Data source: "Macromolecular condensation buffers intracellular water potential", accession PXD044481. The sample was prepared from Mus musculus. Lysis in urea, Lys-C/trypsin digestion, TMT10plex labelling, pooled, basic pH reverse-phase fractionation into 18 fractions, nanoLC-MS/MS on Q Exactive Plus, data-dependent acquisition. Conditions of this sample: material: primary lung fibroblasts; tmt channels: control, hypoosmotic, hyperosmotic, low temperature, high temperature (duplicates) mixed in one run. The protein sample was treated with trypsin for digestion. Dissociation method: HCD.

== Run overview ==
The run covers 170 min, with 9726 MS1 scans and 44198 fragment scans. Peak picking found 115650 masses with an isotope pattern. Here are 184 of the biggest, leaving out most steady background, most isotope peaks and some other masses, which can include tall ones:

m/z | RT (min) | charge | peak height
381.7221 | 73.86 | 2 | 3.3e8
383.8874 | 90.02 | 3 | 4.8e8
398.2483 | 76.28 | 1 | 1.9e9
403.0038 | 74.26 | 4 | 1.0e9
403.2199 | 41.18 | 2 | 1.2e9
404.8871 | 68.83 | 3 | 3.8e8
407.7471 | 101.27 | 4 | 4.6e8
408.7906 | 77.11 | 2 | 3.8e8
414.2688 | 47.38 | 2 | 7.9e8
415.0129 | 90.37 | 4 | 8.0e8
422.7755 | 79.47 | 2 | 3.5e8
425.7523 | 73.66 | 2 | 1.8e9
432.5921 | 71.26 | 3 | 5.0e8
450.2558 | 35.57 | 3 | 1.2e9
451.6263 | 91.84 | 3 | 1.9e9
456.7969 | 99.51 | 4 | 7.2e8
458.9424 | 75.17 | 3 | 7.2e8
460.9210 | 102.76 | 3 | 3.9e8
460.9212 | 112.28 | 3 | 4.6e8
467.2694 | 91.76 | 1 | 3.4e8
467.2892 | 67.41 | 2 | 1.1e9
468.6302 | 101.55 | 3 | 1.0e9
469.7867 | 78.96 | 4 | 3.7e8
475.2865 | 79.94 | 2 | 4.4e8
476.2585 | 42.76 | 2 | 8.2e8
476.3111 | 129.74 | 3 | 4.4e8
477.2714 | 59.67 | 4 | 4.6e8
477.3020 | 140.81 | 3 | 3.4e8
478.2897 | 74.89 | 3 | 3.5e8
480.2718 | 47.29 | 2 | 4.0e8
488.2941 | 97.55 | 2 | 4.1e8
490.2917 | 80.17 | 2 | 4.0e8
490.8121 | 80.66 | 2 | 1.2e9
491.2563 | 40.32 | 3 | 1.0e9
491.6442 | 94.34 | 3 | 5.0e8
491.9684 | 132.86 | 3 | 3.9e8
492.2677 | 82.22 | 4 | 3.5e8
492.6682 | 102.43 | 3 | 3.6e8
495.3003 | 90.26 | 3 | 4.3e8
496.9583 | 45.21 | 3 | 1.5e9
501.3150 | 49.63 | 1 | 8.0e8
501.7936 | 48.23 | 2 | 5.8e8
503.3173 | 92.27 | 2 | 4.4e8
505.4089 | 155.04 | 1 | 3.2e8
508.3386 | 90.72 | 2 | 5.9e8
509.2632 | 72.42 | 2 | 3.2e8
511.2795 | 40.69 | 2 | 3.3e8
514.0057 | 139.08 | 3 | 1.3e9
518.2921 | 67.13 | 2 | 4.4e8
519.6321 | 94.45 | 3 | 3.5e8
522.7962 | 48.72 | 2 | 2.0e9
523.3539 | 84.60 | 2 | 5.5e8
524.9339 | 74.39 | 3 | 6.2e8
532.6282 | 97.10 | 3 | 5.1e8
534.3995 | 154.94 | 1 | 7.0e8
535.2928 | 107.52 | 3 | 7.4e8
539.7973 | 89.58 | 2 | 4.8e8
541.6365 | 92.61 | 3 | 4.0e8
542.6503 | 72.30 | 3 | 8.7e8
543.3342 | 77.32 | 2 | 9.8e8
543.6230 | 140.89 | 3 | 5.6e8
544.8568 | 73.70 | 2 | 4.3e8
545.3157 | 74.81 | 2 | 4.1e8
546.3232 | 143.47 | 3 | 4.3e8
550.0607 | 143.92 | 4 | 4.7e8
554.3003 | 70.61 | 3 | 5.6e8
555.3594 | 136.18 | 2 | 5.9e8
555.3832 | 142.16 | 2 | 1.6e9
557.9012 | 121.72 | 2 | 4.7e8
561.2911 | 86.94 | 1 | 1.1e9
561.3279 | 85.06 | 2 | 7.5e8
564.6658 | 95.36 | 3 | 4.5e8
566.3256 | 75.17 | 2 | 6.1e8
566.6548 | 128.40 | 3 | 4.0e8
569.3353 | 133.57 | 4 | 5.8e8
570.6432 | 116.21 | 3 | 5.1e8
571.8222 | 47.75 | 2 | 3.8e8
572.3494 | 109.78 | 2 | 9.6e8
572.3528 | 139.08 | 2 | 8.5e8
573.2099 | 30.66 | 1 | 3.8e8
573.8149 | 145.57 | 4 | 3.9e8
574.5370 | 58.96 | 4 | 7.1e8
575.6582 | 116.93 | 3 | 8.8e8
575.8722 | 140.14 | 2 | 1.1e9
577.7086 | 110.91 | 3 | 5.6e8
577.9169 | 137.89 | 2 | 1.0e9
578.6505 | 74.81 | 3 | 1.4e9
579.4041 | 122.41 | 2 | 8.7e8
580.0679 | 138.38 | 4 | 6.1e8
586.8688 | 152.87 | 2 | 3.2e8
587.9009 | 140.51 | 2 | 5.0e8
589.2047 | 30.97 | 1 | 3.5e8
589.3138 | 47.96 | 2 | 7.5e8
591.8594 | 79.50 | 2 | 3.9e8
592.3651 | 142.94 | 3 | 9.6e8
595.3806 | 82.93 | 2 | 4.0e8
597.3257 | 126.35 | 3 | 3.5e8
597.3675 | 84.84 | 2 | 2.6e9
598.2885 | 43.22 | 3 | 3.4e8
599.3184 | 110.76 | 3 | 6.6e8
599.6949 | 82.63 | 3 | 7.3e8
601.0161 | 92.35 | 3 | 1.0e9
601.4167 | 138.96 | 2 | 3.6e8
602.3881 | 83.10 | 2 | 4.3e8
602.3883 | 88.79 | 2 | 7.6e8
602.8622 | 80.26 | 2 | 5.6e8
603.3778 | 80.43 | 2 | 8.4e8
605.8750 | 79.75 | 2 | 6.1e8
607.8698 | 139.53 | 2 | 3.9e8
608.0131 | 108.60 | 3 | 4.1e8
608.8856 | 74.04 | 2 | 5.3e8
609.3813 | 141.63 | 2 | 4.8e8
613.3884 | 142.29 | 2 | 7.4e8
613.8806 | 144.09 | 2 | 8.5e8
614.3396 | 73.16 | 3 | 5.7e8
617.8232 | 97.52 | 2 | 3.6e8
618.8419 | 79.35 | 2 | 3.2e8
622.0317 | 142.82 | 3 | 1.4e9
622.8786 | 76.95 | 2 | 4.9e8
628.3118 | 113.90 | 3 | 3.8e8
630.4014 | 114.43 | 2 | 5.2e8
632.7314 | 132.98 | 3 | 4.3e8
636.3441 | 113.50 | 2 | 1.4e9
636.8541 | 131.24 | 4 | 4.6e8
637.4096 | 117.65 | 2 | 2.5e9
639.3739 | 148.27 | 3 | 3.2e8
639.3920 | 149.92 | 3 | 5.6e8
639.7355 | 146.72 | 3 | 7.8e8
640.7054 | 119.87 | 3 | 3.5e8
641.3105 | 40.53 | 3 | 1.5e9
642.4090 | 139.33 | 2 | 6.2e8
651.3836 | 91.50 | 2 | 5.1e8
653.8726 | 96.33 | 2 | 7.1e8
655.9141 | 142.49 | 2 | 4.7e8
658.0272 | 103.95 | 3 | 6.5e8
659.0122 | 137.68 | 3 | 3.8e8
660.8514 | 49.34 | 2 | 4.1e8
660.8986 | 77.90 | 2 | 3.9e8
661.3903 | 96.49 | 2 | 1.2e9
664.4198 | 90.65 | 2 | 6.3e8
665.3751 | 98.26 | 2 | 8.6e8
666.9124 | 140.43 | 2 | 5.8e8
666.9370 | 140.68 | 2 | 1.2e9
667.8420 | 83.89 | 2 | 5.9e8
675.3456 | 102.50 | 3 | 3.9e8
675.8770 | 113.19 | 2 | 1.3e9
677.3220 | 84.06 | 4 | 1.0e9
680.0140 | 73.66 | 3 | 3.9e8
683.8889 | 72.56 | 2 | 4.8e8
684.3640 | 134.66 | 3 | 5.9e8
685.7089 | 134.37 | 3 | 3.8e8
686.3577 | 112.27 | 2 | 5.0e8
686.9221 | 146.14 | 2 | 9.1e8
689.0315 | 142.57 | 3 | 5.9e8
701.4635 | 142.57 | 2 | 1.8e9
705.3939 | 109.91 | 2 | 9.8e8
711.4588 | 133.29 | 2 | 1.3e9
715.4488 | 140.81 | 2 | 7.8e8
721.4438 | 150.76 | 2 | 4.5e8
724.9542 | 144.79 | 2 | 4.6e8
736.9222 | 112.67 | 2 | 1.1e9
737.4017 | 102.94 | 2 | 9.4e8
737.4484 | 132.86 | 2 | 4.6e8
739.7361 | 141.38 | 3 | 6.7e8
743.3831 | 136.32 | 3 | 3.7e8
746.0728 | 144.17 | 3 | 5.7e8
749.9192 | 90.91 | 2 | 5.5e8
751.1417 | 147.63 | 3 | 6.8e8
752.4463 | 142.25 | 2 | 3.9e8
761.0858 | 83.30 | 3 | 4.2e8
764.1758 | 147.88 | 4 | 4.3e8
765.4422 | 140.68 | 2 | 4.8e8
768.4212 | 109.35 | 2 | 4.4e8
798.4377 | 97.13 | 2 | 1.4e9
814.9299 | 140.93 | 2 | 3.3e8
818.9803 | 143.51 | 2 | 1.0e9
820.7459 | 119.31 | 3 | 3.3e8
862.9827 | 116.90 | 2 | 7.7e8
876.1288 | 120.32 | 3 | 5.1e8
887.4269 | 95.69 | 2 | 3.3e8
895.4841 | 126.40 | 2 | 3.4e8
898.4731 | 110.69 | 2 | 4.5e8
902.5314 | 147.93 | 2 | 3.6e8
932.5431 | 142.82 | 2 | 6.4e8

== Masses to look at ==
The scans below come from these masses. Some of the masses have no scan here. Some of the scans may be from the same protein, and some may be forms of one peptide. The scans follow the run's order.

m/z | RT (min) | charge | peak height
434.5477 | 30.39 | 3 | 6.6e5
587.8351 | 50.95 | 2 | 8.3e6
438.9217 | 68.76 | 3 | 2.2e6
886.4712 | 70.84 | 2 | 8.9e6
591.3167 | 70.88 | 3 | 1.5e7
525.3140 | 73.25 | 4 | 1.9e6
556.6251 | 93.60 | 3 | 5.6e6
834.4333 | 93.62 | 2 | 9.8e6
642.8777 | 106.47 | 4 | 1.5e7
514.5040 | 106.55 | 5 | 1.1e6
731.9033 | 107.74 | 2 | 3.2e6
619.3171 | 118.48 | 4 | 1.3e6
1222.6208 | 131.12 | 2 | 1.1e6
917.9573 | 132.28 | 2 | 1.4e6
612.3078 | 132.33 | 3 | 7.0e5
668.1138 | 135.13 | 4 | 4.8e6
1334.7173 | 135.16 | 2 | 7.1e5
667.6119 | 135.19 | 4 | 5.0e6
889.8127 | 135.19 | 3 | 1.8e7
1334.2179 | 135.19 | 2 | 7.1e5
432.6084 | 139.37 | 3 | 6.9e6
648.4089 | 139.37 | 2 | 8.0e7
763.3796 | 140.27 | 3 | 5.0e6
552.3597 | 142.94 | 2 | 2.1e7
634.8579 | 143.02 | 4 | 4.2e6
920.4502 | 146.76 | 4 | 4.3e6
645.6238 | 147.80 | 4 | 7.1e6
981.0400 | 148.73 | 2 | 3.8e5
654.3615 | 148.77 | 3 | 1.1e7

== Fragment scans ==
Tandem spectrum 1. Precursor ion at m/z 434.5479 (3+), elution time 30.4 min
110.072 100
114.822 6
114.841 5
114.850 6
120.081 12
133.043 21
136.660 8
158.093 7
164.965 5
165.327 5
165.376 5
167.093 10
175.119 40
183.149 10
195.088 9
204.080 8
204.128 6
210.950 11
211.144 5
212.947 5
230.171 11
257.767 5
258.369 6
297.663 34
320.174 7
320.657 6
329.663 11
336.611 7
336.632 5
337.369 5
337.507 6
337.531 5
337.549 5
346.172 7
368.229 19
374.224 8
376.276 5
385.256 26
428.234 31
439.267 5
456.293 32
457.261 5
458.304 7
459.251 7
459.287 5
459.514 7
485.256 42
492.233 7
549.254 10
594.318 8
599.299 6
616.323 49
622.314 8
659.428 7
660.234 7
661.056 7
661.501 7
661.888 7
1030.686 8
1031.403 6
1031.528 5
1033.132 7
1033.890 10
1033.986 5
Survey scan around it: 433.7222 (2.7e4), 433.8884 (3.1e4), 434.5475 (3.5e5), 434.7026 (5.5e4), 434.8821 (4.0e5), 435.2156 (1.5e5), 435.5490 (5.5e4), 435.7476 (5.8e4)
Peak identities:
* 110.072 = imm H
* 616.323 = y5
* 485.256 = b3-CH4SO
* 175.119 = y1
* 456.293 = y4
* 428.234 = b2-CH4SO
* 385.256 = y3
* 133.043 = imm C(cam)
* 368.229 = y3-NH3
* 230.171 = intact tag
* 549.254 = b3
* 622.314 = b4-CH4SO
* 158.093 = y1-NH3
* 492.233 = b2
* 599.299 = y5-NH3
* 439.267 = y4-NH3
Call: [TMT6plex]-M[Oxidation]DGHC[Carbamidomethyl]APLR - confident, 99%
From: Plexin-B2 (Plxnb2, B2RXS4)

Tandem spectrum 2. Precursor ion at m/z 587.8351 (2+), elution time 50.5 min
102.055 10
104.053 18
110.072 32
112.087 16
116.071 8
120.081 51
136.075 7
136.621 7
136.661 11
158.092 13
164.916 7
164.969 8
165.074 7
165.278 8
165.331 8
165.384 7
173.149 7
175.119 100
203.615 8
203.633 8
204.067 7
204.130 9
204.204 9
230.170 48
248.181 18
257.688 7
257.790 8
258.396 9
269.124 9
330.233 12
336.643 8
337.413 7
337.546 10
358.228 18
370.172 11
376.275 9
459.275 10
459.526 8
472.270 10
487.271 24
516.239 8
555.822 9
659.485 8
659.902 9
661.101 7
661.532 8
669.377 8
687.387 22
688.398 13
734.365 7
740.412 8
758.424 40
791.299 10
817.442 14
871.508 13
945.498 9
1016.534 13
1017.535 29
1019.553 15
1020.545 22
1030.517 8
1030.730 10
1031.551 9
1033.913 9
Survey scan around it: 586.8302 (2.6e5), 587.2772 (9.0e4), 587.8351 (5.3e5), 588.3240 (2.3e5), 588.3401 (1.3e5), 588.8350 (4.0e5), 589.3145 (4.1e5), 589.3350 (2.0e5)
Peak identities:
* 175.119 = y1
* 230.170 = intact tag
* 758.424 = b5
* 487.271 = b2
* 687.387 = b4
* 358.228 = b1
* 112.087 = imm R-NH3
* 817.442 = y7
* 871.508 = b6
* 158.092 = y1-NH3
* 688.398 = y6
* 330.233 = a1
* 102.055 = imm E
* 459.275 = a2
* 740.412 = b5-H2O
* 669.377 = b4-H2O
Call: [TMT6plex]-QEVTALER - confident, 99%
From: Protein FAM114A2 (Fam114a2, Q8VE88)

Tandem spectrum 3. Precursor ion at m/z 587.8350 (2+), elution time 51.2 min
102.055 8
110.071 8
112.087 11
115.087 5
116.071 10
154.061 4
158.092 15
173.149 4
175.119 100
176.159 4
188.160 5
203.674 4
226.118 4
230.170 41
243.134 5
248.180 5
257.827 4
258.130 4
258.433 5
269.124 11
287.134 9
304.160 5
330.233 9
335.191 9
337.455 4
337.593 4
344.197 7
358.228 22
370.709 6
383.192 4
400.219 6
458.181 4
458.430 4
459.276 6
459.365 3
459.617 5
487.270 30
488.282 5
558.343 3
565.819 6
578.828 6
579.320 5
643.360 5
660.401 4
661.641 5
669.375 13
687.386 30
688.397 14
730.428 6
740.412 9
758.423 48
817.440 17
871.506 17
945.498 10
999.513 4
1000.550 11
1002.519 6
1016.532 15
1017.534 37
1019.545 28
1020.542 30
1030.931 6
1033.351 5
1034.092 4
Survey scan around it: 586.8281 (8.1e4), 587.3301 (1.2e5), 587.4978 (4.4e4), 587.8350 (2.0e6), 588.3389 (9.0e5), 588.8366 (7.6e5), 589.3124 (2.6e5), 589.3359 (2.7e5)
The same precursor as scan 2. The peaks in common include scan 2's b1, b2, b4, b5, b6, y1, y6 and y7.
Peak identities:
* 175.119 = y1
* 758.423 = b5
* 230.170 = intact tag
* 687.386 = b4
* 487.270 = b2
* 358.228 = b1
* 871.506 = b6
* 817.440 = y7
* 158.092 = y1-NH3
* 688.397 = y6
* 669.375 = b4-H2O
* 1000.550 = b7
* 112.087 = imm R-NH3
* 287.134 = y2-NH3
* 330.233 = a1
* 740.412 = b5-H2O
* 102.055 = imm E
* 459.276 = a2
* 400.219 = y3-NH3
* 730.428 = a5
* 578.828 = prec-H2O++
* 488.282 = y4
* 579.320 = prec-NH3++
* 243.134 = LE internal
* 304.160 = y2
* 558.343 = a3
Call: [TMT6plex]-QEVTALER - confident, 99%
From: Protein FAM114A2 (Fam114a2, Q8VE88)

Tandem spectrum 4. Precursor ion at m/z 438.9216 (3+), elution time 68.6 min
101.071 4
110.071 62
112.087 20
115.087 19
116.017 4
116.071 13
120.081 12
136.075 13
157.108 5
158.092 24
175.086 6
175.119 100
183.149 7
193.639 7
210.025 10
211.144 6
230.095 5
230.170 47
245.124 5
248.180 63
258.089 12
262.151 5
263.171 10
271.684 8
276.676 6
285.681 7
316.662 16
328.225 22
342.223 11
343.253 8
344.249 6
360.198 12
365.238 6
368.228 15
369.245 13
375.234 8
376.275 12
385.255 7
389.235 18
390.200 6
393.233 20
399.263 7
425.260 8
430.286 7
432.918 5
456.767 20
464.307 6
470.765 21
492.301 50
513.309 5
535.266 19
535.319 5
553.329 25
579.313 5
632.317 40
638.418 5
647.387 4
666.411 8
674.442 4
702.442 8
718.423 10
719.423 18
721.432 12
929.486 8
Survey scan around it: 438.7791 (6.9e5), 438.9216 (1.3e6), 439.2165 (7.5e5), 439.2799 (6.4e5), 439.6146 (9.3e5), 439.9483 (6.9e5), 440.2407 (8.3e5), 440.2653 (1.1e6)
Peak identities:
* 175.119 = y1
* 230.170 = intact tag
* 632.317 = y5
* 553.329 = b3-NH3
* 158.092 = y1-NH3
* 470.765 = b6++
* 112.087 = imm R-NH3
* 535.266 = y4
* 316.662 = y5++
* 342.223 = b4++
* 666.411 = b4-NH3
* 375.234 = y3
* 929.486 = y8
* 285.681 = b3++
* 193.639 = b1++
* 276.676 = b3-H2O++
* 432.918 = prec-H2O+++
* 157.108 = y1-H2O
* 245.124 = y2-NH3
* 262.151 = y2
Call: [TMT6plex]-RPSLPC[Carbamidomethyl]ISR - confident, 99%
From: cGMP-inhibited 3',5'-cyclic phosphodiesterase 3B (Pde3b, Q61409)

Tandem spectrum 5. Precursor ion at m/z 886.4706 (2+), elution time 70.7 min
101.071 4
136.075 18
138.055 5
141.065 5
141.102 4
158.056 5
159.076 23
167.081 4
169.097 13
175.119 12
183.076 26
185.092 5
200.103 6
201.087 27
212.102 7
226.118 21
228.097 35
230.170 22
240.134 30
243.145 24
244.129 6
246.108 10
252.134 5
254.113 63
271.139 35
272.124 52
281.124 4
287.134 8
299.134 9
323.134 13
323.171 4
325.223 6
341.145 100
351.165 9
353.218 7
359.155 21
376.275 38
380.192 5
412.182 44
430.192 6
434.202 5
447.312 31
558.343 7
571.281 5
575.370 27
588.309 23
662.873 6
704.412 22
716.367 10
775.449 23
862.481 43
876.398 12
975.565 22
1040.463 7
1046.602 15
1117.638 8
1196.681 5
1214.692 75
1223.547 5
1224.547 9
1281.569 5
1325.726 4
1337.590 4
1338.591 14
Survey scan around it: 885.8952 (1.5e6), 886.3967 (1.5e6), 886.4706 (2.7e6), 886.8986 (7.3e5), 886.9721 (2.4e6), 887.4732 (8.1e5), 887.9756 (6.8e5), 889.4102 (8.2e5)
Peak identities:
* 341.145 = b4-H2O
* 1214.692 = y10
* 254.113 = b3-H2O
* 272.124 = b3
* 412.182 = b5-H2O
* 862.481 = y6
* 376.275 = y1
* 228.097 = SAS-H2O internal
* 447.312 = y2
* 240.134 = PAA internal
* 201.087 = b2
* 575.370 = y3
* 183.076 = b2-H2O
* 159.076 = SA internal
* 775.449 = y5
* 230.170 = intact tag
* 704.412 = y4
* 975.565 = y7
* 359.155 = b4
* 226.118 = QP internal
* 1046.602 = y8
* 169.097 = PA internal
* 246.108 = SAS internal
* 287.134 = SAQ internal
* 1117.638 = y9
* 353.218 = PAAL internal
* 558.343 = y3-NH3
* 662.873 = y11-H2O++
* 430.192 = b5
* 200.103 = AQ internal
* 244.129 = a3
* 141.065 = SA-H2O internal
* 1196.681 = y10-H2O
* 141.102 = PA-CO internal
* 101.071 = imm Q
* 1325.726 = y11-NH3
Call: [Acetyl]-ASASAQPAALSAEQAK[TMT6plex] - confident, 99%
From: Protein C10 (Grcc10, O35127)

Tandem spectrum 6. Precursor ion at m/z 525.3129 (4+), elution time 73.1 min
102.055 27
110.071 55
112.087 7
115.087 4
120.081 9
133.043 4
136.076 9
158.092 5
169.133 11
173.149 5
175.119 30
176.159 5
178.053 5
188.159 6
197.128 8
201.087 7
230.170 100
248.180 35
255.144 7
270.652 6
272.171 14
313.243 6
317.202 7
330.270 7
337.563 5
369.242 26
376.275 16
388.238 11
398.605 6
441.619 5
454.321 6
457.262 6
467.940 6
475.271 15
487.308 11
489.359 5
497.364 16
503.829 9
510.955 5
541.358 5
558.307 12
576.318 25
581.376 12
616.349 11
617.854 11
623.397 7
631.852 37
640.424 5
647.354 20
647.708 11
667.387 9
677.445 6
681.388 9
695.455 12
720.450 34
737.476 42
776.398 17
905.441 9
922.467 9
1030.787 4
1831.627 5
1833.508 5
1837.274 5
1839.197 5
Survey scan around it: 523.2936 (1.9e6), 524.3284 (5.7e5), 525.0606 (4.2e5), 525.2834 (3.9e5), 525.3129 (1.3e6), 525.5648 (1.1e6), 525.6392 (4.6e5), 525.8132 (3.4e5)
Peak identities:
* 230.170 = intact tag
* 737.476 = y6
* 631.852 = b8++
* 720.450 = y6-NH3
* 175.119 = y1
* 102.055 = imm E
* 369.242 = y6++
* 576.318 = b4
* 647.354 = b5
* 776.398 = b6
* 475.271 = b3
* 272.171 = y2
* 558.307 = b4-H2O
* 616.349 = EEK[TMT6plex] internal
* 487.308 = EK[TMT6plex] internal
* 169.133 = VP-CO internal
* 388.238 = b2
* 905.441 = b7
* 681.388 = b9++
* 197.128 = VP internal
* 112.087 = imm R-NH3
* 317.202 = b1
* 201.087 = AE internal
* 623.397 = y5-NH3
* 255.144 = y2-NH3
* 457.262 = b3-H2O
* 398.605 = y8+++
* 441.619 = y9+++
* 640.424 = y5
* 158.092 = y1-NH3
* 541.358 = y4
Call: [TMT6plex]-SASTAEEK[TMT6plex]VPVIRPR - confident, 99%
From: cGMP-inhibited 3',5'-cyclic phosphodiesterase 3B (Pde3b, Q61409)

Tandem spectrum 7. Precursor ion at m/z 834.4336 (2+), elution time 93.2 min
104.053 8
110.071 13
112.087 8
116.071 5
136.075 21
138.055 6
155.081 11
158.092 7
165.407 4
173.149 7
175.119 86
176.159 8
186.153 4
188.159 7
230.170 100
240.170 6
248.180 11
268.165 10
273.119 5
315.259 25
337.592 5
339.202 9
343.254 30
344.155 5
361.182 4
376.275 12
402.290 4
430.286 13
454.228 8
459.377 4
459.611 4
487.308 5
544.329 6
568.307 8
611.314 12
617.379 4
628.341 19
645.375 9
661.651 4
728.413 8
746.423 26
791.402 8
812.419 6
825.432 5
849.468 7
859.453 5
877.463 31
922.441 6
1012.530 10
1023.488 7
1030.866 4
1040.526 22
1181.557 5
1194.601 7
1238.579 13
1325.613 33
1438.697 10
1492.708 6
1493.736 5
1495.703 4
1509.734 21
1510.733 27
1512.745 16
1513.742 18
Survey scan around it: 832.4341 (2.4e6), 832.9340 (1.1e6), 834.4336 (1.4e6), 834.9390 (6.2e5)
Peak identities:
* 230.170 = intact tag
* 175.119 = y1
* 1325.613 = y13
* 877.463 = b7
* 343.254 = b1
* 746.423 = b6
* 315.259 = a1
* 1040.526 = b8
* 136.075 = imm Y
* 628.341 = y6
* 430.286 = b2
* 1238.579 = y12
* 611.314 = y6-NH3
* 155.081 = PG internal
* 1012.530 = a8
* 268.165 = PGI internal
* 339.202 = PGIA internal
* 645.375 = b5
* 454.228 = PGIAD internal
* 104.053 = imm M
* 728.413 = b6-H2O
* 791.402 = y7
* 112.087 = imm R-NH3
* 158.092 = y1-NH3
* 1194.601 = b10
* 849.468 = a7
* 1023.488 = y9
* 544.329 = b4
* 922.441 = y8
* 487.308 = b3
* 825.432 = prec-H2O++
* 273.119 = y2-NH3
* 859.453 = b7-H2O
* 1181.557 = y11
* 1493.736 = b13
* 344.155 = y3-NH3
* 402.290 = a2
* 361.182 = y3
* 617.379 = a5
Call: [TMT6plex]-LSGGTTMYPGIADR - possible, 50%; alternatively [TMT6plex]-LSGGTTMYPGLADR - possible, 50%
Mass alone cannot separate the I and L versions.
From: Actin, cytoplasmic 2 (Actg1, P63260) (or a close relative)

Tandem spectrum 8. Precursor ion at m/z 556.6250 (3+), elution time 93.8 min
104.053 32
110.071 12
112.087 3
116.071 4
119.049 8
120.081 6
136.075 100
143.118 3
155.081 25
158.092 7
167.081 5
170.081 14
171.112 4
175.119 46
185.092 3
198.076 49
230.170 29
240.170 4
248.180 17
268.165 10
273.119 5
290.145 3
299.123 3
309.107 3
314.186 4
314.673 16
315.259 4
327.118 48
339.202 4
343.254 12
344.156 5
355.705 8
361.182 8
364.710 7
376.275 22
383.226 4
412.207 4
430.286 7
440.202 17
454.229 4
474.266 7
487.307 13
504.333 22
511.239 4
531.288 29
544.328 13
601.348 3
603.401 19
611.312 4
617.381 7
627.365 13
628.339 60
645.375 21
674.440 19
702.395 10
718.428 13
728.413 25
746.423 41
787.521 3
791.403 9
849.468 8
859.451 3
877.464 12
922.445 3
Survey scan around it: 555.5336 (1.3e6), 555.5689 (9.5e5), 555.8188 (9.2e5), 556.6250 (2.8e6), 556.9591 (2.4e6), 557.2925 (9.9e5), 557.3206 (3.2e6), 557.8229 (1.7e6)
Peak identities:
* 136.075 = imm Y
* 628.339 = y6
* 175.119 = y1
* 746.423 = b6
* 104.053 = imm M
* 230.170 = intact tag
* 531.288 = y5
* 728.413 = b6-H2O
* 155.081 = PG internal
* 645.375 = b5
* 314.673 = y6++
* 544.328 = b4
* 487.307 = b3
* 627.365 = b5-H2O
* 718.428 = a6
* 877.464 = b7
* 343.254 = b1
* 268.165 = PGI internal
* 791.403 = y7
* 849.468 = a7
* 361.182 = y3
* 158.092 = y1-NH3
* 617.381 = a5
* 430.286 = b2
* 474.266 = y4
* 344.156 = y3-NH3
* 273.119 = y2-NH3
* 339.202 = PGIA internal
* 454.229 = PGIAD internal
* 611.312 = y6-NH3
* 315.259 = a1
* 171.112 = GI internal
* 859.451 = b7-H2O
* 143.118 = GI-CO internal
* 922.445 = y8
* 290.145 = y2
* 112.087 = imm R-NH3
Call: [TMT6plex]-LSGGTTMYPGIADR - possible, 50%; alternatively [TMT6plex]-LSGGTTMYPGLADR - possible, 50%
Mass alone cannot separate the I and L versions.
From: Actin, cytoplasmic 2 (Actg1, P63260) (or a close relative)

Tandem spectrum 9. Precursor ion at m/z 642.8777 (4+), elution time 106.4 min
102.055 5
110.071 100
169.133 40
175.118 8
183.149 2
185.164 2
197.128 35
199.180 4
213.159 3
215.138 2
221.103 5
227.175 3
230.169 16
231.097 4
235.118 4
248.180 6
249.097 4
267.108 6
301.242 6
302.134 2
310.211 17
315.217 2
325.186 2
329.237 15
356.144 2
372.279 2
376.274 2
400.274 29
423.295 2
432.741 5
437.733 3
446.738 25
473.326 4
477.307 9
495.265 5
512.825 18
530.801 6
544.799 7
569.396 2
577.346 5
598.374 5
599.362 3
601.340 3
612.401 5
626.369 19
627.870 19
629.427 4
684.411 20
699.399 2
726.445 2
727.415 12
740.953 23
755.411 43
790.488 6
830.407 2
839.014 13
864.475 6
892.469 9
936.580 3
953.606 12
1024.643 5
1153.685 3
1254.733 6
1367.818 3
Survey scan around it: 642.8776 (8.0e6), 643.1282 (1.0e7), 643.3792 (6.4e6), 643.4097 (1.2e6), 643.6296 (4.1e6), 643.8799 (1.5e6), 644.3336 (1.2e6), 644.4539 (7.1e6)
Peak identities:
* 110.071 = imm H
* 755.411 = b5
* 169.133 = PV-CO internal
* 197.128 = PV internal
* 400.274 = b2
* 446.738 = b6++
* 740.953 = y11++
* 684.411 = y10++
* 626.369 = b4
* 627.870 = y9++
* 512.825 = y7++
* 310.211 = PVL internal
* 230.169 = intact tag
* 329.237 = b1
* 839.014 = y13++
* 727.415 = a5
* 953.606 = y6
* 892.469 = b6
* 477.307 = y6++
* 175.118 = y1
* 544.799 = b8++
* 790.488 = y12++
* 864.475 = a6
* 301.242 = a1
* 267.108 = EH internal
* 1254.733 = y9
* 612.401 = y3-NH3
* 577.346 = y8++
* 1024.643 = y7
* 102.055 = imm E
* 495.265 = b7++
* 598.374 = a4
* 199.180 = LL-CO internal
* 235.118 = HP internal
* 629.427 = y3
* 249.097 = EH-H2O internal
* 231.097 = TE internal
* 227.175 = LL internal
* 936.580 = y6-NH3
* 601.340 = b9++
* 1153.685 = y8
* 213.159 = VL internal
* 437.733 = b6-H2O++
* 1367.818 = y10
* 726.445 = y4-NH3
* 325.186 = PLN internal
* 423.295 = PVLL internal
* 302.134 = TEA internal
* 215.138 = LT internal
* 356.144 = PEE internal
* 372.279 = a2
* 185.164 = VL-CO internal
* 699.399 = b11-H2O++
* 315.217 = y3++
Call: [TMT6plex]-VAPEEHPVLLTEAPLNPK[TMT6plex]R - confident, 99%
From: a variant or close relative of Actin, cytoplasmic 2 (Actg1, P63260)

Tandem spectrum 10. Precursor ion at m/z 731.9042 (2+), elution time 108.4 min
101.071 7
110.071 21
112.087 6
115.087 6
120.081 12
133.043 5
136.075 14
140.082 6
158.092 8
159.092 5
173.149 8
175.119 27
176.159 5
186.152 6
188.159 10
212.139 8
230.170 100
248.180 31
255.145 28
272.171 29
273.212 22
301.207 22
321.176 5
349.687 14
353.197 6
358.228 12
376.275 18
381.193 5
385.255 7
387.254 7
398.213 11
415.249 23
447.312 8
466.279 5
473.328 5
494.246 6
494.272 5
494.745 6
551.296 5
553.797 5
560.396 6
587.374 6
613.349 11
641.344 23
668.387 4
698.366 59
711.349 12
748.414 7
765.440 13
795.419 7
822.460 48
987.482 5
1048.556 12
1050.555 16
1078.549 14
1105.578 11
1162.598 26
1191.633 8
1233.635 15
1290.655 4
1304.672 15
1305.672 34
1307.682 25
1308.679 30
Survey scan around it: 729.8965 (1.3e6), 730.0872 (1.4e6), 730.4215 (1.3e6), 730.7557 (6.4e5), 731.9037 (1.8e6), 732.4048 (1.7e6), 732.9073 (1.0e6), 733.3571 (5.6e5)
Peak identities:
* 230.170 = intact tag
* 698.366 = b6
* 822.460 = y7
* 272.171 = y2
* 255.145 = y2-NH3
* 175.119 = y1
* 1162.598 = y11
* 641.344 = b5
* 415.249 = b3
* 301.207 = b1
* 273.212 = a1
* 1050.555 = a9
* 1078.549 = b9
* 765.440 = y6
* 1048.556 = y9
* 358.228 = b2
* 1105.578 = y10
* 613.349 = a5
* 1191.633 = b10
* 158.092 = y1-NH3
* 795.419 = b7
* 385.255 = y3
* 748.414 = y6-NH3
* 387.254 = a3
* 112.087 = imm R-NH3
* 381.193 = PPW internal
* 494.272 = PPWL internal
* 159.092 = imm W
* 668.387 = y5
Call: [TMT6plex]-AGGPEGPPWLPR - confident, 99%
From: Tubulin--tyrosine ligase-like protein 12 (Ttll12, Q3UDE2)

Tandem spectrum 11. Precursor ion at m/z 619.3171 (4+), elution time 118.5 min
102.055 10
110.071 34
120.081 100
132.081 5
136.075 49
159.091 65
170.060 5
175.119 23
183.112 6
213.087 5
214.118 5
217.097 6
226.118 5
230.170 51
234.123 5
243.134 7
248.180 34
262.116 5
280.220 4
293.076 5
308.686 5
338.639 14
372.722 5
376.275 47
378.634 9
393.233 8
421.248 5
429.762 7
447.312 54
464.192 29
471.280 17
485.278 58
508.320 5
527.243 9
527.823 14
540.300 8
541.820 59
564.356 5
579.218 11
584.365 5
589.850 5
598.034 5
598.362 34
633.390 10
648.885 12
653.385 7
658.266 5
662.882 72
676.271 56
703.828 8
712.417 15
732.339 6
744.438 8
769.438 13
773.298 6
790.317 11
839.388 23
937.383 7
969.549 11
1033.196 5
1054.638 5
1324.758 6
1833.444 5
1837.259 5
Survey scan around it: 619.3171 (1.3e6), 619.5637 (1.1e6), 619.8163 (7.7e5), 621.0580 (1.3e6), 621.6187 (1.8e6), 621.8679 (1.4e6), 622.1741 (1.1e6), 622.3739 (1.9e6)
Peak identities:
* 120.081 = imm F
* 662.882 = b9++
* 541.820 = b7++
* 485.278 = b6++
* 676.271 = y5
* 230.170 = intact tag
* 598.362 = b8++
* 464.192 = y3
* 175.119 = y1
* 712.417 = b10++
* 338.639 = y5++
* 769.438 = b11++
* 790.317 = y6
* 579.218 = y4
* 969.549 = b6
* 102.055 = imm E
* 744.438 = b4
* 243.134 = LE internal
* 937.383 = y7
* 1324.758 = b9
* 234.123 = NF-CO internal
* 421.248 = b5++
* 262.116 = NF internal
* 372.722 = b4++
* 213.087 = PD internal
* 226.118 = QP internal
* 658.266 = y5-H2O
* 589.850 = b8-NH3++
* 214.118 = VN internal
Call: [TMT6plex]-RVMQPQILEVNFNPDC[Carbamidomethyl]ER - confident, 99%
From: Tubulin--tyrosine ligase-like protein 12 (Ttll12, Q3UDE2)

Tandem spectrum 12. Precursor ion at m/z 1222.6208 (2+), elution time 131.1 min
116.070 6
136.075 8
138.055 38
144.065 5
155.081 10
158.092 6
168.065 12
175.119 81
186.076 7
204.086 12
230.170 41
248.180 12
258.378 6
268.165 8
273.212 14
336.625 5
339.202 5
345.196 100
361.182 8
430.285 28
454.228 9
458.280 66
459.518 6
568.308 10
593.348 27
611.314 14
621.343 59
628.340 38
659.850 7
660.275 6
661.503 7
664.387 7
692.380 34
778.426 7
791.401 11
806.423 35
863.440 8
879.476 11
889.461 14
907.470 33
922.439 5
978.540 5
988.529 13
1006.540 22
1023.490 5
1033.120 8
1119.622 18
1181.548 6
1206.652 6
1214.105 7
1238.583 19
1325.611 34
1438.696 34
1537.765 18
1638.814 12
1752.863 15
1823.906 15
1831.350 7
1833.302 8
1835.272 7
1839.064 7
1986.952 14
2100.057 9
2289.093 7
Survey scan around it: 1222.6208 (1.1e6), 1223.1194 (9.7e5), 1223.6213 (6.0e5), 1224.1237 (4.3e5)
Peak identities:
* 345.196 = b1
* 175.119 = y1
* 458.280 = b2
* 621.343 = b3
* 230.170 = intact tag
* 628.340 = y6
* 806.423 = b5
* 1438.696 = y14
* 1325.611 = y13
* 692.380 = b4
* 907.470 = b6
* 430.285 = a2
* 593.348 = a3
* 1006.540 = b7
* 1238.583 = y12
* 1537.765 = y15
* 1119.622 = b8
* 1823.906 = y18
* 1752.863 = y17
* 1986.952 = y19
* 611.314 = y6-NH3
* 889.461 = b6-H2O
* 988.529 = b7-H2O
* 1638.814 = y16
* 791.401 = y7
* 879.476 = a6
* 155.081 = PG internal
* 454.228 = PGIAD internal
* 268.165 = PGI internal
* 361.182 = y3
* 136.075 = imm Y
* 1214.105 = prec-NH3++
* 664.387 = a4
* 778.426 = a5
* 1181.548 = y11
* 1206.652 = b9
* 158.092 = y1-NH3
* 1023.490 = y9
* 978.540 = a7
* 922.439 = y8
* 339.202 = PGIA internal
Call: [TMT6plex]-DLYANTVLSGGTTMYPGIADR - possible, 50%; alternatively [TMT6plex]-DLYANTVLSGGTTMYPGLADR - possible, 50%
Mass alone cannot separate the I and L versions.
From: Actin, cytoplasmic 2 (Actg1, P63260) (or a close relative)

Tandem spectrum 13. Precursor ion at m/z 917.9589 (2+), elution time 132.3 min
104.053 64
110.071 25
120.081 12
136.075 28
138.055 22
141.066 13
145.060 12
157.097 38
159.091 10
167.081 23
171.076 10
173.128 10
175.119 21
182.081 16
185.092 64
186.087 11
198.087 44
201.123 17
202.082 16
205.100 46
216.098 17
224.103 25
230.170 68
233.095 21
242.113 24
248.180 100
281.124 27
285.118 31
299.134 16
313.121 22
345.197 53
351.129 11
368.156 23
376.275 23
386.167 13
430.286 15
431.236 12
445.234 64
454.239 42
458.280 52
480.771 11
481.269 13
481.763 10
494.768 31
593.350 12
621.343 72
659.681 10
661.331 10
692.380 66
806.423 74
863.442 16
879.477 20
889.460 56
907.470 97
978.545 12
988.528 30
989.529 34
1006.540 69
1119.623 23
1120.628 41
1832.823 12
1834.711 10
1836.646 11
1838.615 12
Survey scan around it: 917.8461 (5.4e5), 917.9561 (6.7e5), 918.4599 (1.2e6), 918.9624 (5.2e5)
Peak identities:
* 907.470 = b6
* 806.423 = b5
* 621.343 = b3
* 1006.540 = b7
* 230.170 = intact tag
* 692.380 = b4
* 104.053 = imm M
* 889.460 = b6-H2O
* 345.197 = b1
* 458.280 = b2
* 205.100 = TM-CO internal
* 198.087 = NT-H2O internal
* 989.529 = b7-H2O isotope
* 988.528 = b7-H2O
* 136.075 = imm Y
* 1119.623 = b8
* 313.121 = y2
* 233.095 = TM internal
* 879.477 = a6
* 201.123 = TV internal
* 216.098 = NT internal
* 182.081 = y1
* 202.082 = SGG internal
* 430.286 = a2
* 145.060 = SG internal
* 593.350 = a3
* 978.545 = a7
* 186.087 = AN internal
* 173.128 = TV-CO internal
Call: [TMT6plex]-DLYANTVLSGGTTMY - confident, 99%
From: Actin, cytoplasmic 2 (Actg1, P63260) (or a close relative)

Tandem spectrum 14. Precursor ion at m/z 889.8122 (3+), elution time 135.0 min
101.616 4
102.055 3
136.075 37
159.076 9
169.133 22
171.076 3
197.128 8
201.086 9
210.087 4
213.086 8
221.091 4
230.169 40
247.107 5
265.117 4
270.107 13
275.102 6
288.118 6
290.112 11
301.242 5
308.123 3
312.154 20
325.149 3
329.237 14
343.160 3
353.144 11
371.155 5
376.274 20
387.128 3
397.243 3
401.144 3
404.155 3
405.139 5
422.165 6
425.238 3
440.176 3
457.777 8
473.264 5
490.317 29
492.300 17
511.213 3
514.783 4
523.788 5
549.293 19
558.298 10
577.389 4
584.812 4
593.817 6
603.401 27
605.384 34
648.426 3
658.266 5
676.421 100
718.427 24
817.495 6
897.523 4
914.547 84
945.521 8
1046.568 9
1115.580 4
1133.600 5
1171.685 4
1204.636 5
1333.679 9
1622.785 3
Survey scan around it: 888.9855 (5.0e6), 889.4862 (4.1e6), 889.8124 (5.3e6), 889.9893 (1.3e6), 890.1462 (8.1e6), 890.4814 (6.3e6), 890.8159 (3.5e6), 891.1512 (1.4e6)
Peak identities:
* 676.421 = b4
* 914.547 = y6
* 230.169 = intact tag
* 136.075 = imm Y
* 605.384 = b3
* 490.317 = y2
* 603.401 = y3
* 718.427 = y4
* 169.133 = PV-CO internal
* 312.154 = PVD internal
* 376.274 = y1
* 492.300 = b2
* 329.237 = b1
* 270.107 = PDG internal
* 290.112 = YGS-H2O internal
* 1333.679 = b11
* 201.086 = AE internal
* 1046.568 = b8
* 159.076 = GT internal
* 197.128 = PV internal
* 945.521 = b7
* 213.086 = PD internal
* 457.777 = y6++
* 288.118 = SAE internal
* 817.495 = y5
* 1133.600 = b9
* 371.155 = PDGT internal
* 301.242 = a1
* 1204.636 = b10
* 221.091 = YG internal
* 897.523 = y6-NH3
* 1115.580 = b9-H2O
* 1171.685 = y9
* 577.389 = a3
* 397.243 = SIPV internal
* 648.426 = a4
* 1622.785 = b14-H2O
* 425.238 = IPVD internal
* 308.123 = YGS internal
* 102.055 = imm E
* 343.160 = DIN internal
Call: [TMT6plex]-VYLAPDGTSAEYGSIPVDINK[TMT6plex] - confident, 99%
From: Plexin-B2 (Plxnb2, B2RXS4)

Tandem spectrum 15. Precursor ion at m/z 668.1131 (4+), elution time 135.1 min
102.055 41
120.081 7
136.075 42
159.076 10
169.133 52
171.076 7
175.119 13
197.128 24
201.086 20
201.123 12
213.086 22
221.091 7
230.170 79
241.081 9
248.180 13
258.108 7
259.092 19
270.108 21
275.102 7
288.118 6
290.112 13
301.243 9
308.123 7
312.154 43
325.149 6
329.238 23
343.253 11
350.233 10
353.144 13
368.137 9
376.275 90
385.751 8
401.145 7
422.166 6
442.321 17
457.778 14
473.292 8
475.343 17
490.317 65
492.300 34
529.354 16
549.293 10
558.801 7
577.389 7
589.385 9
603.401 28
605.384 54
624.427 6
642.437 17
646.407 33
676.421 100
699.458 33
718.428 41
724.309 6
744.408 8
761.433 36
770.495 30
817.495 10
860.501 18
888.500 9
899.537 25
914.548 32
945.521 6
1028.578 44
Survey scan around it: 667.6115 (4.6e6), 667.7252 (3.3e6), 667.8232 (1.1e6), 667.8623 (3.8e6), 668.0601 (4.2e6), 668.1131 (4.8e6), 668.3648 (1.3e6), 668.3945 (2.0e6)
Peak identities:
* 676.421 = b4
* 376.275 = y1
* 230.170 = intact tag
* 490.317 = y2
* 605.384 = b3
* 169.133 = PV-CO internal
* 312.154 = PVD internal
* 136.075 = imm Y
* 718.428 = y4
* 102.055 = imm E
* 492.300 = b2
* 914.548 = y6
* 603.401 = y3
* 197.128 = PV internal
* 329.238 = b1
* 213.086 = PD internal
* 270.108 = PDG internal
* 201.086 = AE internal
* 860.501 = a6
* 457.778 = y6++
* 290.112 = YGS-H2O internal
* 201.123 = SI internal
* 817.495 = y5
* 159.076 = GT internal
* 888.500 = b6
* 301.243 = a1
* 473.292 = y2-NH3
* 221.091 = YG internal
* 308.123 = YGS internal
* 577.389 = a3
* 288.118 = SAE internal
* 945.521 = b7
Call: [TMT6plex]-VYLAPDGTSAEYGSIPVDINK[TMT6plex] picked at isotope +2 - confident, 99%
From: Plexin-B2 (Plxnb2, B2RXS4)

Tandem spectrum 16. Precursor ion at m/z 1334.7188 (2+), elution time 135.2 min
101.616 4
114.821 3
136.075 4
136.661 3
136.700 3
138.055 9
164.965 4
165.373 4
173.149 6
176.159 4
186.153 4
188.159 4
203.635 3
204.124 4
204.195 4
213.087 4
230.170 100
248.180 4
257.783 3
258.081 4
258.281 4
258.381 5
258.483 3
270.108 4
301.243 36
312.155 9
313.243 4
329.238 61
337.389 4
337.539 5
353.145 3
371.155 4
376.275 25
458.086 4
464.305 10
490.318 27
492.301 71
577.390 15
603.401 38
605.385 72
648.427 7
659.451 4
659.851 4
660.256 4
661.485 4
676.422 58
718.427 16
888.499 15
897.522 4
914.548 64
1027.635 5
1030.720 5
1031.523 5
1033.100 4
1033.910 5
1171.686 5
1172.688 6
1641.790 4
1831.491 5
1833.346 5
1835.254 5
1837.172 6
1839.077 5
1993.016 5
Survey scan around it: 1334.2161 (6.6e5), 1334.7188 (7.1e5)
Peak identities:
* 230.170 = intact tag
* 605.385 = b3
* 492.301 = b2
* 914.548 = y6
* 329.238 = b1
* 676.422 = b4
* 603.401 = y3
* 301.243 = a1
* 490.318 = y2
* 376.275 = y1
* 718.427 = y4
* 888.499 = b6
* 577.390 = a3
* 464.305 = a2
* 312.155 = PVD internal
* 648.427 = a4
* 1172.688 = y9 isotope
* 1027.635 = y7
* 1171.686 = y9
* 371.155 = PDGT internal
* 136.075 = imm Y
* 897.522 = y6-NH3
* 213.087 = PD internal
* 270.108 = PDG internal
Call: [TMT6plex]-VYLAPDGTSAEYGSIPVDINK[TMT6plex] picked at isotope +1 - confident, 99%
From: Plexin-B2 (Plxnb2, B2RXS4)

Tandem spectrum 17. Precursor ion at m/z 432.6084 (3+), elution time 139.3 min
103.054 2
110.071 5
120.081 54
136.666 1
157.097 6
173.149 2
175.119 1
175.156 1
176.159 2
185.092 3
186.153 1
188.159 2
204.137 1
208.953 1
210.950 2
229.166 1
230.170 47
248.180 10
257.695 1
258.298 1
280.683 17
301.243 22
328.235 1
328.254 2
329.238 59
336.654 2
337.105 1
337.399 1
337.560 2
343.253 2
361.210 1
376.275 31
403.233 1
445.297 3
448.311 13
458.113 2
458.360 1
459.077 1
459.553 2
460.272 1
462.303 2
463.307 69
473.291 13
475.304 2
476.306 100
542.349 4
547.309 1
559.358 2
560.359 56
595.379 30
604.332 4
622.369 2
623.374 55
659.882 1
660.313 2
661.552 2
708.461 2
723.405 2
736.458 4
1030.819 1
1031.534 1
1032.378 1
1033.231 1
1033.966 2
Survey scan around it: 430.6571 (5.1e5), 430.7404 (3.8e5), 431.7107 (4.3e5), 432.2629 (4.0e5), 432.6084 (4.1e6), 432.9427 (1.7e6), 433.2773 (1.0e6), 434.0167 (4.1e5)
Peak identities:
* 476.306 = b2
* 463.307 = y2
* 329.238 = b1
* 560.359 = y3
* 623.374 = b3
* 120.081 = imm F
* 230.170 = intact tag
* 376.275 = y1
* 595.379 = a3
* 301.243 = a1
* 280.683 = y3++
* 448.311 = a2
* 157.097 = PS-CO internal
* 542.349 = y3-H2O
* 736.458 = b4
* 445.297 = y2-H2O
* 185.092 = PS internal
* 708.461 = a4
Call: [TMT6plex]-VFFLPSK[TMT6plex] - confident, 98%
From: Plexin-B2 (Plxnb2, B2RXS4)

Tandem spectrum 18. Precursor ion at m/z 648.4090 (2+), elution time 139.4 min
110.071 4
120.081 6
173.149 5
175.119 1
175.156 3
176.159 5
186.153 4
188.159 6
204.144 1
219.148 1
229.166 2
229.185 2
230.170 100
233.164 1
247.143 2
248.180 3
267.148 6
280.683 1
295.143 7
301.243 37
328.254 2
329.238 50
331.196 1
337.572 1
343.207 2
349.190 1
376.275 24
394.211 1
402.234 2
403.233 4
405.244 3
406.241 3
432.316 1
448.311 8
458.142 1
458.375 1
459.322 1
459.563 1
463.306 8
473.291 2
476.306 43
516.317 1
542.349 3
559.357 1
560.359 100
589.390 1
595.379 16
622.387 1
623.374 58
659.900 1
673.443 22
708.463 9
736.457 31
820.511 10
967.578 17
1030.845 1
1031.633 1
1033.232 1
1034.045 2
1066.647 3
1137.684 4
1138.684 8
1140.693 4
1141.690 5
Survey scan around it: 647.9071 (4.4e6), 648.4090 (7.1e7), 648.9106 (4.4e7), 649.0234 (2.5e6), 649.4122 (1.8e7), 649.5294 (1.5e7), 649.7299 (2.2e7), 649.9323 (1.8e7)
Same neutral mass as scan 17, at another charge and at about the same time. Shared peaks include scan 17's b1, b2, b3, b4, y1, y2 and y3.
Peak identities:
* 230.170 = intact tag
* 560.359 = y3
* 623.374 = b3
* 329.238 = b1
* 476.306 = b2
* 301.243 = a1
* 736.457 = b4
* 376.275 = y1
* 673.443 = y4
* 967.578 = y6
* 595.379 = a3
* 820.511 = y5
* 708.463 = a4
* 448.311 = a2
* 463.306 = y2
* 295.143 = FF internal
* 120.081 = imm F
* 267.148 = FF-CO internal
* 542.349 = y3-H2O
Call: [TMT6plex]-VFFLPSK[TMT6plex] - confident, 99%
From: Plexin-B2 (Plxnb2, B2RXS4)

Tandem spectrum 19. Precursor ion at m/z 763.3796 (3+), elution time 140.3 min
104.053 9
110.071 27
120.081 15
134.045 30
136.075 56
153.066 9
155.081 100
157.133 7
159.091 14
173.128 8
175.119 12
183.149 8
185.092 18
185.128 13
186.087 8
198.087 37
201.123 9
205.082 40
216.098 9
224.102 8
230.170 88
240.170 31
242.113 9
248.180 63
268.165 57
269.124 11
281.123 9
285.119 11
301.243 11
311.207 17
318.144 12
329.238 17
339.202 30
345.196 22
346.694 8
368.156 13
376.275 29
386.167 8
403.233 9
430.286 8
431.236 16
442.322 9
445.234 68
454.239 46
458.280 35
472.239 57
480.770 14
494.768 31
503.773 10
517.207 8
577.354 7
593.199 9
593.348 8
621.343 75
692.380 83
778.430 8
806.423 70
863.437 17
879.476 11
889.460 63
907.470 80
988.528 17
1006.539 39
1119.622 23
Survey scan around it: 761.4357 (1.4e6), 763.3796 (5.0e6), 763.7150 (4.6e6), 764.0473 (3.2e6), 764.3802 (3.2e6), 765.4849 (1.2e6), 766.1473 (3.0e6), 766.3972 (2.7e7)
Peak identities:
* 155.081 = PG internal
* 230.170 = intact tag
* 692.380 = b4
* 907.470 = b6
* 621.343 = b3
* 806.423 = b5
* 889.460 = b6-H2O
* 268.165 = PGI internal
* 472.239 = y5
* 136.075 = imm Y
* 205.082 = y2
* 1006.539 = b7
* 198.087 = NT-H2O internal
* 458.280 = b2
* 134.045 = y1
* 339.202 = PGIA internal
* 1119.622 = b8
* 345.196 = b1
* 988.528 = b7-H2O
* 185.128 = IA internal
* 318.144 = YPG internal
* 879.476 = a6
* 201.123 = TV internal
* 104.053 = imm M
* 216.098 = NT internal
* 173.128 = TV-CO internal
* 186.087 = AN internal
* 778.430 = a5
* 593.348 = a3
* 430.286 = a2
* 157.133 = IA-CO internal
Call: [TMT6plex]-DLYANTVLSGGTTMYPGIAD - possible, 50%; alternatively [TMT6plex]-DLYANTVLSGGTTMYPGLAD - possible, 50%
Mass alone cannot separate the I and L versions.
From: Actin, cytoplasmic 2 (Actg1, P63260) (or a close relative)

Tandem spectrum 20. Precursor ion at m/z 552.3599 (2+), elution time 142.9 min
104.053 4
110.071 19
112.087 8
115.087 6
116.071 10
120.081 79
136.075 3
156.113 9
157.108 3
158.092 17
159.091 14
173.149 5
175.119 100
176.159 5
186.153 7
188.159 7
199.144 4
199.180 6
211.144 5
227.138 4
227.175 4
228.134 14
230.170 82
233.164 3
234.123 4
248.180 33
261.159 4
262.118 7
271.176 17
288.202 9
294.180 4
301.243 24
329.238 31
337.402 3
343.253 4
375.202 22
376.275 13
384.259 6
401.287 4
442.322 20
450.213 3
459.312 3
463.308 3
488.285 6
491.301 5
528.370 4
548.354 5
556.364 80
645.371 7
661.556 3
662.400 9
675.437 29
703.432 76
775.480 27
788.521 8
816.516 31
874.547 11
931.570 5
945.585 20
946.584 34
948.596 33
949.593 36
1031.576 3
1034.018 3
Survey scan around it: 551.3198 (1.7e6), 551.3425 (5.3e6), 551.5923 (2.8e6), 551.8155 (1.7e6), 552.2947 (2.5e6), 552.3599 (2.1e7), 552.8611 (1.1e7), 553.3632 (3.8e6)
Peak identities:
* 175.119 = y1
* 230.170 = intact tag
* 556.364 = b3
* 120.081 = imm F
* 703.432 = b4
* 329.238 = b1
* 816.516 = b5
* 675.437 = a4
* 775.480 = y6
* 301.243 = a1
* 375.202 = LNF internal
* 442.322 = b2
* 158.092 = y1-NH3
* 271.176 = y2-NH3
* 228.134 = LN internal
* 662.400 = y5
* 288.202 = y2
* 788.521 = a5
* 112.087 = imm R-NH3
* 645.371 = y5-NH3
* 262.118 = NF internal
* 199.180 = LI-CO internal
* 488.285 = LNFL internal
* 384.259 = y3-NH3
* 548.354 = y4
* 401.287 = y3
* 261.159 = FL internal
* 234.123 = NF-CO internal
* 528.370 = a3
* 227.175 = LI internal
* 233.164 = FL-CO internal
* 157.108 = y1-H2O
Call: [TMT6plex]-VLNFLIR - possible, 50%; alternatively [TMT6plex]-VLNFLLR - possible, 50%
Mass alone cannot separate the I and L versions.
From: U3 small nucleolar RNA-associated protein 15 homolog (Utp15, Q8C7V3) (or a close relative)

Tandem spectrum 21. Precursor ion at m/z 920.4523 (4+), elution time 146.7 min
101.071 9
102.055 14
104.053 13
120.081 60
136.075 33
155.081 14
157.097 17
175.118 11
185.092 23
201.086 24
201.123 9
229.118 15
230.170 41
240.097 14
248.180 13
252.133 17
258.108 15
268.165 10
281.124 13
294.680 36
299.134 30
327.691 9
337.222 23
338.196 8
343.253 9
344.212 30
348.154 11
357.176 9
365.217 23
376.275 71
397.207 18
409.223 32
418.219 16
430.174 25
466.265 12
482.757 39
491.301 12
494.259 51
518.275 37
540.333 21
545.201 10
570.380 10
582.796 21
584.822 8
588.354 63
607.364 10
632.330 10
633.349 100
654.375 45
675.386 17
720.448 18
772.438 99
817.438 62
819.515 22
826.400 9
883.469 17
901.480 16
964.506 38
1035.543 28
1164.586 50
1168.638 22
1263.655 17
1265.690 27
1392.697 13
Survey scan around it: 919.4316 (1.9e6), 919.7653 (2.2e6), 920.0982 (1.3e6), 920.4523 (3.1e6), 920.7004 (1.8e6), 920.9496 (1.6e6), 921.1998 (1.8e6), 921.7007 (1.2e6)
Peak identities:
* 633.349 = y10++
* 772.438 = y5
* 376.275 = y1
* 588.354 = y3
* 817.438 = b5
* 120.081 = imm F
* 494.259 = PPGIE internal
* 1164.586 = b8
* 654.375 = b4
* 230.170 = intact tag
* 964.506 = b6
* 294.680 = y3++
* 136.075 = imm Y
* 299.134 = PSN internal
* 344.212 = b1
* 1035.543 = b7
* 1265.690 = y10
* 430.174 = PSNM internal
* 201.086 = AE internal
* 185.092 = PS internal
* 365.217 = PPGI internal
* 1168.638 = y9
* 540.333 = b3
* 397.207 = PGIE internal
* 252.133 = PPG internal
* 1263.655 = b9
* 675.386 = y4
* 883.469 = y6-H2O
* 157.097 = PS-CO internal
* 901.480 = y6
* 229.118 = EV internal
* 258.108 = EQ internal
* 102.055 = imm E
* 240.097 = EQ-H2O internal
* 155.081 = PG internal
* 104.053 = imm M
* 1392.697 = b10
* 281.124 = PSN-H2O internal
* 491.301 = y2
* 348.154 = FAE internal
* 268.165 = PGI internal
* 357.176 = VEQ internal
* 101.071 = imm Q
* 201.123 = EV-CO internal
* 338.196 = y4++
* 584.822 = y9++
Call: [TMT6plex]-NPVNYFAEVEQMAFDPSNMPPGIEPSPDK[TMT6plex] - confident, 99%
From: Catalase (Cat, P24270)

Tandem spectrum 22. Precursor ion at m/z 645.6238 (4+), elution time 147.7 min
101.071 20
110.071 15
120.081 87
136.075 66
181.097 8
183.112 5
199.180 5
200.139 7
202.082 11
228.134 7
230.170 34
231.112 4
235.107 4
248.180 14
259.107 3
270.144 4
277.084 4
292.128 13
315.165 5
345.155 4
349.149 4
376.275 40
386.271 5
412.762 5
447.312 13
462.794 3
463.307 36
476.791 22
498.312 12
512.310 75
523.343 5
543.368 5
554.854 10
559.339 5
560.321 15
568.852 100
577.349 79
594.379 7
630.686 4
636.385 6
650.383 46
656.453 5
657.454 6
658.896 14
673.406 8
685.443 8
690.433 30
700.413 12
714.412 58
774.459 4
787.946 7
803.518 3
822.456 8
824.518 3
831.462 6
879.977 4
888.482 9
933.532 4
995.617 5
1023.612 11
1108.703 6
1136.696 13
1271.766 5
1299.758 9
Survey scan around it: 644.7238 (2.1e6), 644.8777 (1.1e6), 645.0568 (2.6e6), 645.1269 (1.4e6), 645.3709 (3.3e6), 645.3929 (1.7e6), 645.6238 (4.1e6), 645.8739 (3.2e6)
Peak identities:
* 568.852 = b8++
* 120.081 = imm F
* 577.349 = y3
* 512.310 = b7++
* 136.075 = imm Y
* 714.412 = b10++
* 650.383 = b9++
* 376.275 = y1
* 463.307 = y2
* 230.170 = intact tag
* 690.433 = y4
* 476.791 = b6++
* 101.071 = imm Q
* 560.321 = y3-NH3
* 292.128 = YQ internal
* 1136.696 = b8
* 1023.612 = b7
* 202.082 = SN internal
* 888.482 = b13++
* 1299.758 = b9
* 822.456 = b12-H2O++
* 673.406 = y4-NH3
* 200.139 = NL-CO internal
* 228.134 = NL internal
* 787.946 = b11++
* 831.462 = b12++
* 1108.703 = a8
* 386.271 = b1
* 412.762 = b5++
* 315.165 = SNL internal
* 1271.766 = a9
* 559.339 = y3-H2O
* 995.617 = a7
* 235.107 = FS internal
* 879.977 = b13-NH3++
* 349.149 = FSN internal
* 824.518 = b5
* 803.518 = y5
Call: [TMT6plex]-RPIVEQALYQFSNLLNSK[TMT6plex] picked at isotope +1 - confident, 99%
From: Plexin-B2 (Plxnb2, B2RXS4)

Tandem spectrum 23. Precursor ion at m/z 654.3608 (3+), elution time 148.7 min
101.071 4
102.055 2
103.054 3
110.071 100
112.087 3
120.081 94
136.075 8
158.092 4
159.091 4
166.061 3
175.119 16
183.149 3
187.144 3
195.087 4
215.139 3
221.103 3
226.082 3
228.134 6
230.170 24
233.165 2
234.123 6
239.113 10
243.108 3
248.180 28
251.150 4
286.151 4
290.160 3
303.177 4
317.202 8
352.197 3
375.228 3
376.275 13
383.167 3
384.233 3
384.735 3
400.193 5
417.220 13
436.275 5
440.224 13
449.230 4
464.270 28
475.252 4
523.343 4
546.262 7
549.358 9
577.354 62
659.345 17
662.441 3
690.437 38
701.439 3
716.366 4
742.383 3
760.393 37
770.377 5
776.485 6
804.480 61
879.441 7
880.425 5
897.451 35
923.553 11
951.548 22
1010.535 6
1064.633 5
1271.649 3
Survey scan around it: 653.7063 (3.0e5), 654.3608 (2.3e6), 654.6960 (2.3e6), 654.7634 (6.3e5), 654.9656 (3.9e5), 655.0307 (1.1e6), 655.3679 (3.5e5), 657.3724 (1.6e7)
Peak identities:
* 110.071 = imm H
* 120.081 = imm F
* 577.354 = b3
* 804.480 = b5
* 690.437 = b4
* 760.393 = y6
* 897.451 = y7
* 464.270 = b2
* 230.170 = intact tag
* 951.548 = b6
* 659.345 = y5
* 175.119 = y1
* 417.220 = y3
* 440.224 = y7-H2O++
* 923.553 = a6
* 239.113 = HT internal
* 549.358 = a3
* 317.202 = b1
* 879.441 = y7-H2O
* 546.262 = y4
* 776.485 = a5
* 228.134 = IN internal
* 1010.535 = y8
* 400.193 = y3-NH3
* 880.425 = y7-NH3
* 436.275 = a2
* 1064.633 = b7
* 158.092 = y1-NH3
* 449.230 = y7++
* 251.150 = IH internal
* 101.071 = imm Q
* 286.151 = y2-NH3
* 303.177 = y2
* 742.383 = y6-H2O
* 215.139 = TL internal
* 1271.649 = y10
* 221.103 = HT-H2O internal
* 662.441 = a4
* 187.144 = TL-CO internal
* 243.108 = NQ internal
* 352.197 = IHT internal
* 112.087 = imm R-NH3
* 102.055 = imm E
Call: [TMT6plex]-SFLINFIHTLENQR - probable, 90%
From: Plexin-B2 (Plxnb2, B2RXS4)

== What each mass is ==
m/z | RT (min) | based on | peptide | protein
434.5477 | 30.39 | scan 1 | [TMT6plex]-M[Oxidation]DGHC[Carbamidomethyl]APLR | Plxnb2
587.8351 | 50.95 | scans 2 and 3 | [TMT6plex]-QEVTALER | Fam114a2
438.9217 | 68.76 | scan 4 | [TMT6plex]-RPSLPC[Carbamidomethyl]ISR | Pde3b
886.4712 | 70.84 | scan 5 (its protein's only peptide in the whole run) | [Acetyl]-ASASAQPAALSAEQAK[TMT6plex] | Grcc10 (rests on one peptide)
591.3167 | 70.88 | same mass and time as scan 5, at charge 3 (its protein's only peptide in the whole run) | [Acetyl]-ASASAQPAALSAEQAK[TMT6plex] | Grcc10 (rests on one peptide)
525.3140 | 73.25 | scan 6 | [TMT6plex]-SASTAEEK[TMT6plex]VPVIRPR | Pde3b
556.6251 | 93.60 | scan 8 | [TMT6plex]-LSGGTTMYPGIADR (I or L uncertain) | Actg1 (or a close relative)
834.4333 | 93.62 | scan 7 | [TMT6plex]-LSGGTTMYPGIADR (I or L uncertain) | Actg1 (or a close relative)
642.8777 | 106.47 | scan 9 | [TMT6plex]-VAPEEHPVLLTEAPLNPK[TMT6plex]R | a variant or close relative of Actg1
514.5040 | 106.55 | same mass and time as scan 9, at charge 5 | [TMT6plex]-VAPEEHPVLLTEAPLNPK[TMT6plex]R | a variant or close relative of Actg1
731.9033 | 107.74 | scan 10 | [TMT6plex]-AGGPEGPPWLPR | Ttll12
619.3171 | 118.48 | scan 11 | [TMT6plex]-RVMQPQILEVNFNPDC[Carbamidomethyl]ER | Ttll12
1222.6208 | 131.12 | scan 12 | [TMT6plex]-DLYANTVLSGGTTMYPGIADR (I or L uncertain) | Actg1 (or a close relative)
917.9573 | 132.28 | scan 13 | [TMT6plex]-DLYANTVLSGGTTMY | Actg1 (or a close relative)
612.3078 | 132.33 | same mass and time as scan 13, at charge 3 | [TMT6plex]-DLYANTVLSGGTTMY | Actg1 (or a close relative)
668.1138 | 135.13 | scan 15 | [TMT6plex]-VYLAPDGTSAEYGSIPVDINK[TMT6plex] picked at isotope +2 | Plxnb2
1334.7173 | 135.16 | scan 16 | [TMT6plex]-VYLAPDGTSAEYGSIPVDINK[TMT6plex] picked at isotope +1 | Plxnb2
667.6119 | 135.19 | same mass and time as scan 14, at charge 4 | [TMT6plex]-VYLAPDGTSAEYGSIPVDINK[TMT6plex] | Plxnb2
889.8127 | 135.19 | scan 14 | [TMT6plex]-VYLAPDGTSAEYGSIPVDINK[TMT6plex] | Plxnb2
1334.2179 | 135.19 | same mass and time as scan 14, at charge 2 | [TMT6plex]-VYLAPDGTSAEYGSIPVDINK[TMT6plex] | Plxnb2
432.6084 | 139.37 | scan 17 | [TMT6plex]-VFFLPSK[TMT6plex] | Plxnb2
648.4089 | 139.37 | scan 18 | [TMT6plex]-VFFLPSK[TMT6plex] | Plxnb2
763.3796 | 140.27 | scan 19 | [TMT6plex]-DLYANTVLSGGTTMYPGIAD (I or L uncertain) | Actg1 (or a close relative)
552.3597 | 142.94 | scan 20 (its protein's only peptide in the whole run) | [TMT6plex]-VLNFLIR (I or L uncertain) | Utp15 (or a close relative) (rests on one peptide)
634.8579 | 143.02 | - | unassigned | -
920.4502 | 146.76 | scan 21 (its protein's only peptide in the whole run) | [TMT6plex]-NPVNYFAEVEQMAFDPSNMPPGIEPSPDK[TMT6plex] | Cat (rests on one peptide)
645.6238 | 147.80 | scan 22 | [TMT6plex]-RPIVEQALYQFSNLLNSK[TMT6plex] picked at isotope +1 | Plxnb2
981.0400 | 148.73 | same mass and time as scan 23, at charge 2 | [TMT6plex]-SFLINFIHTLENQR | Plxnb2
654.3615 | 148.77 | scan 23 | [TMT6plex]-SFLINFIHTLENQR | Plxnb2

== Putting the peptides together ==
- Scans 1, 14, 15, 16, 17, 18, 22 and 23: 5 peptides of Plexin-B2 (Plxnb2, B2RXS4). These scans cover residues 420-440, 1079-1087, 1288-1294 and 1313-1344 of its 1842 residues.
- Scans 4 and 6: 2 peptides of cGMP-inhibited 3',5'-cyclic phosphodiesterase 3B (Pde3b, Q61409). These scans cover residues 256-270 and 294-302 of its 1100 residues.
- Scans 7, 8, 9, 12, 13 and 19: 5 peptides of Actin, cytoplasmic 2 (Actg1, P63260) or of its close relatives.
- Scans 10 and 11: 2 peptides of Tubulin--tyrosine ligase-like protein 12 (Ttll12, Q3UDE2). These scans cover residues 373-384 and 592-609 of its 639 residues.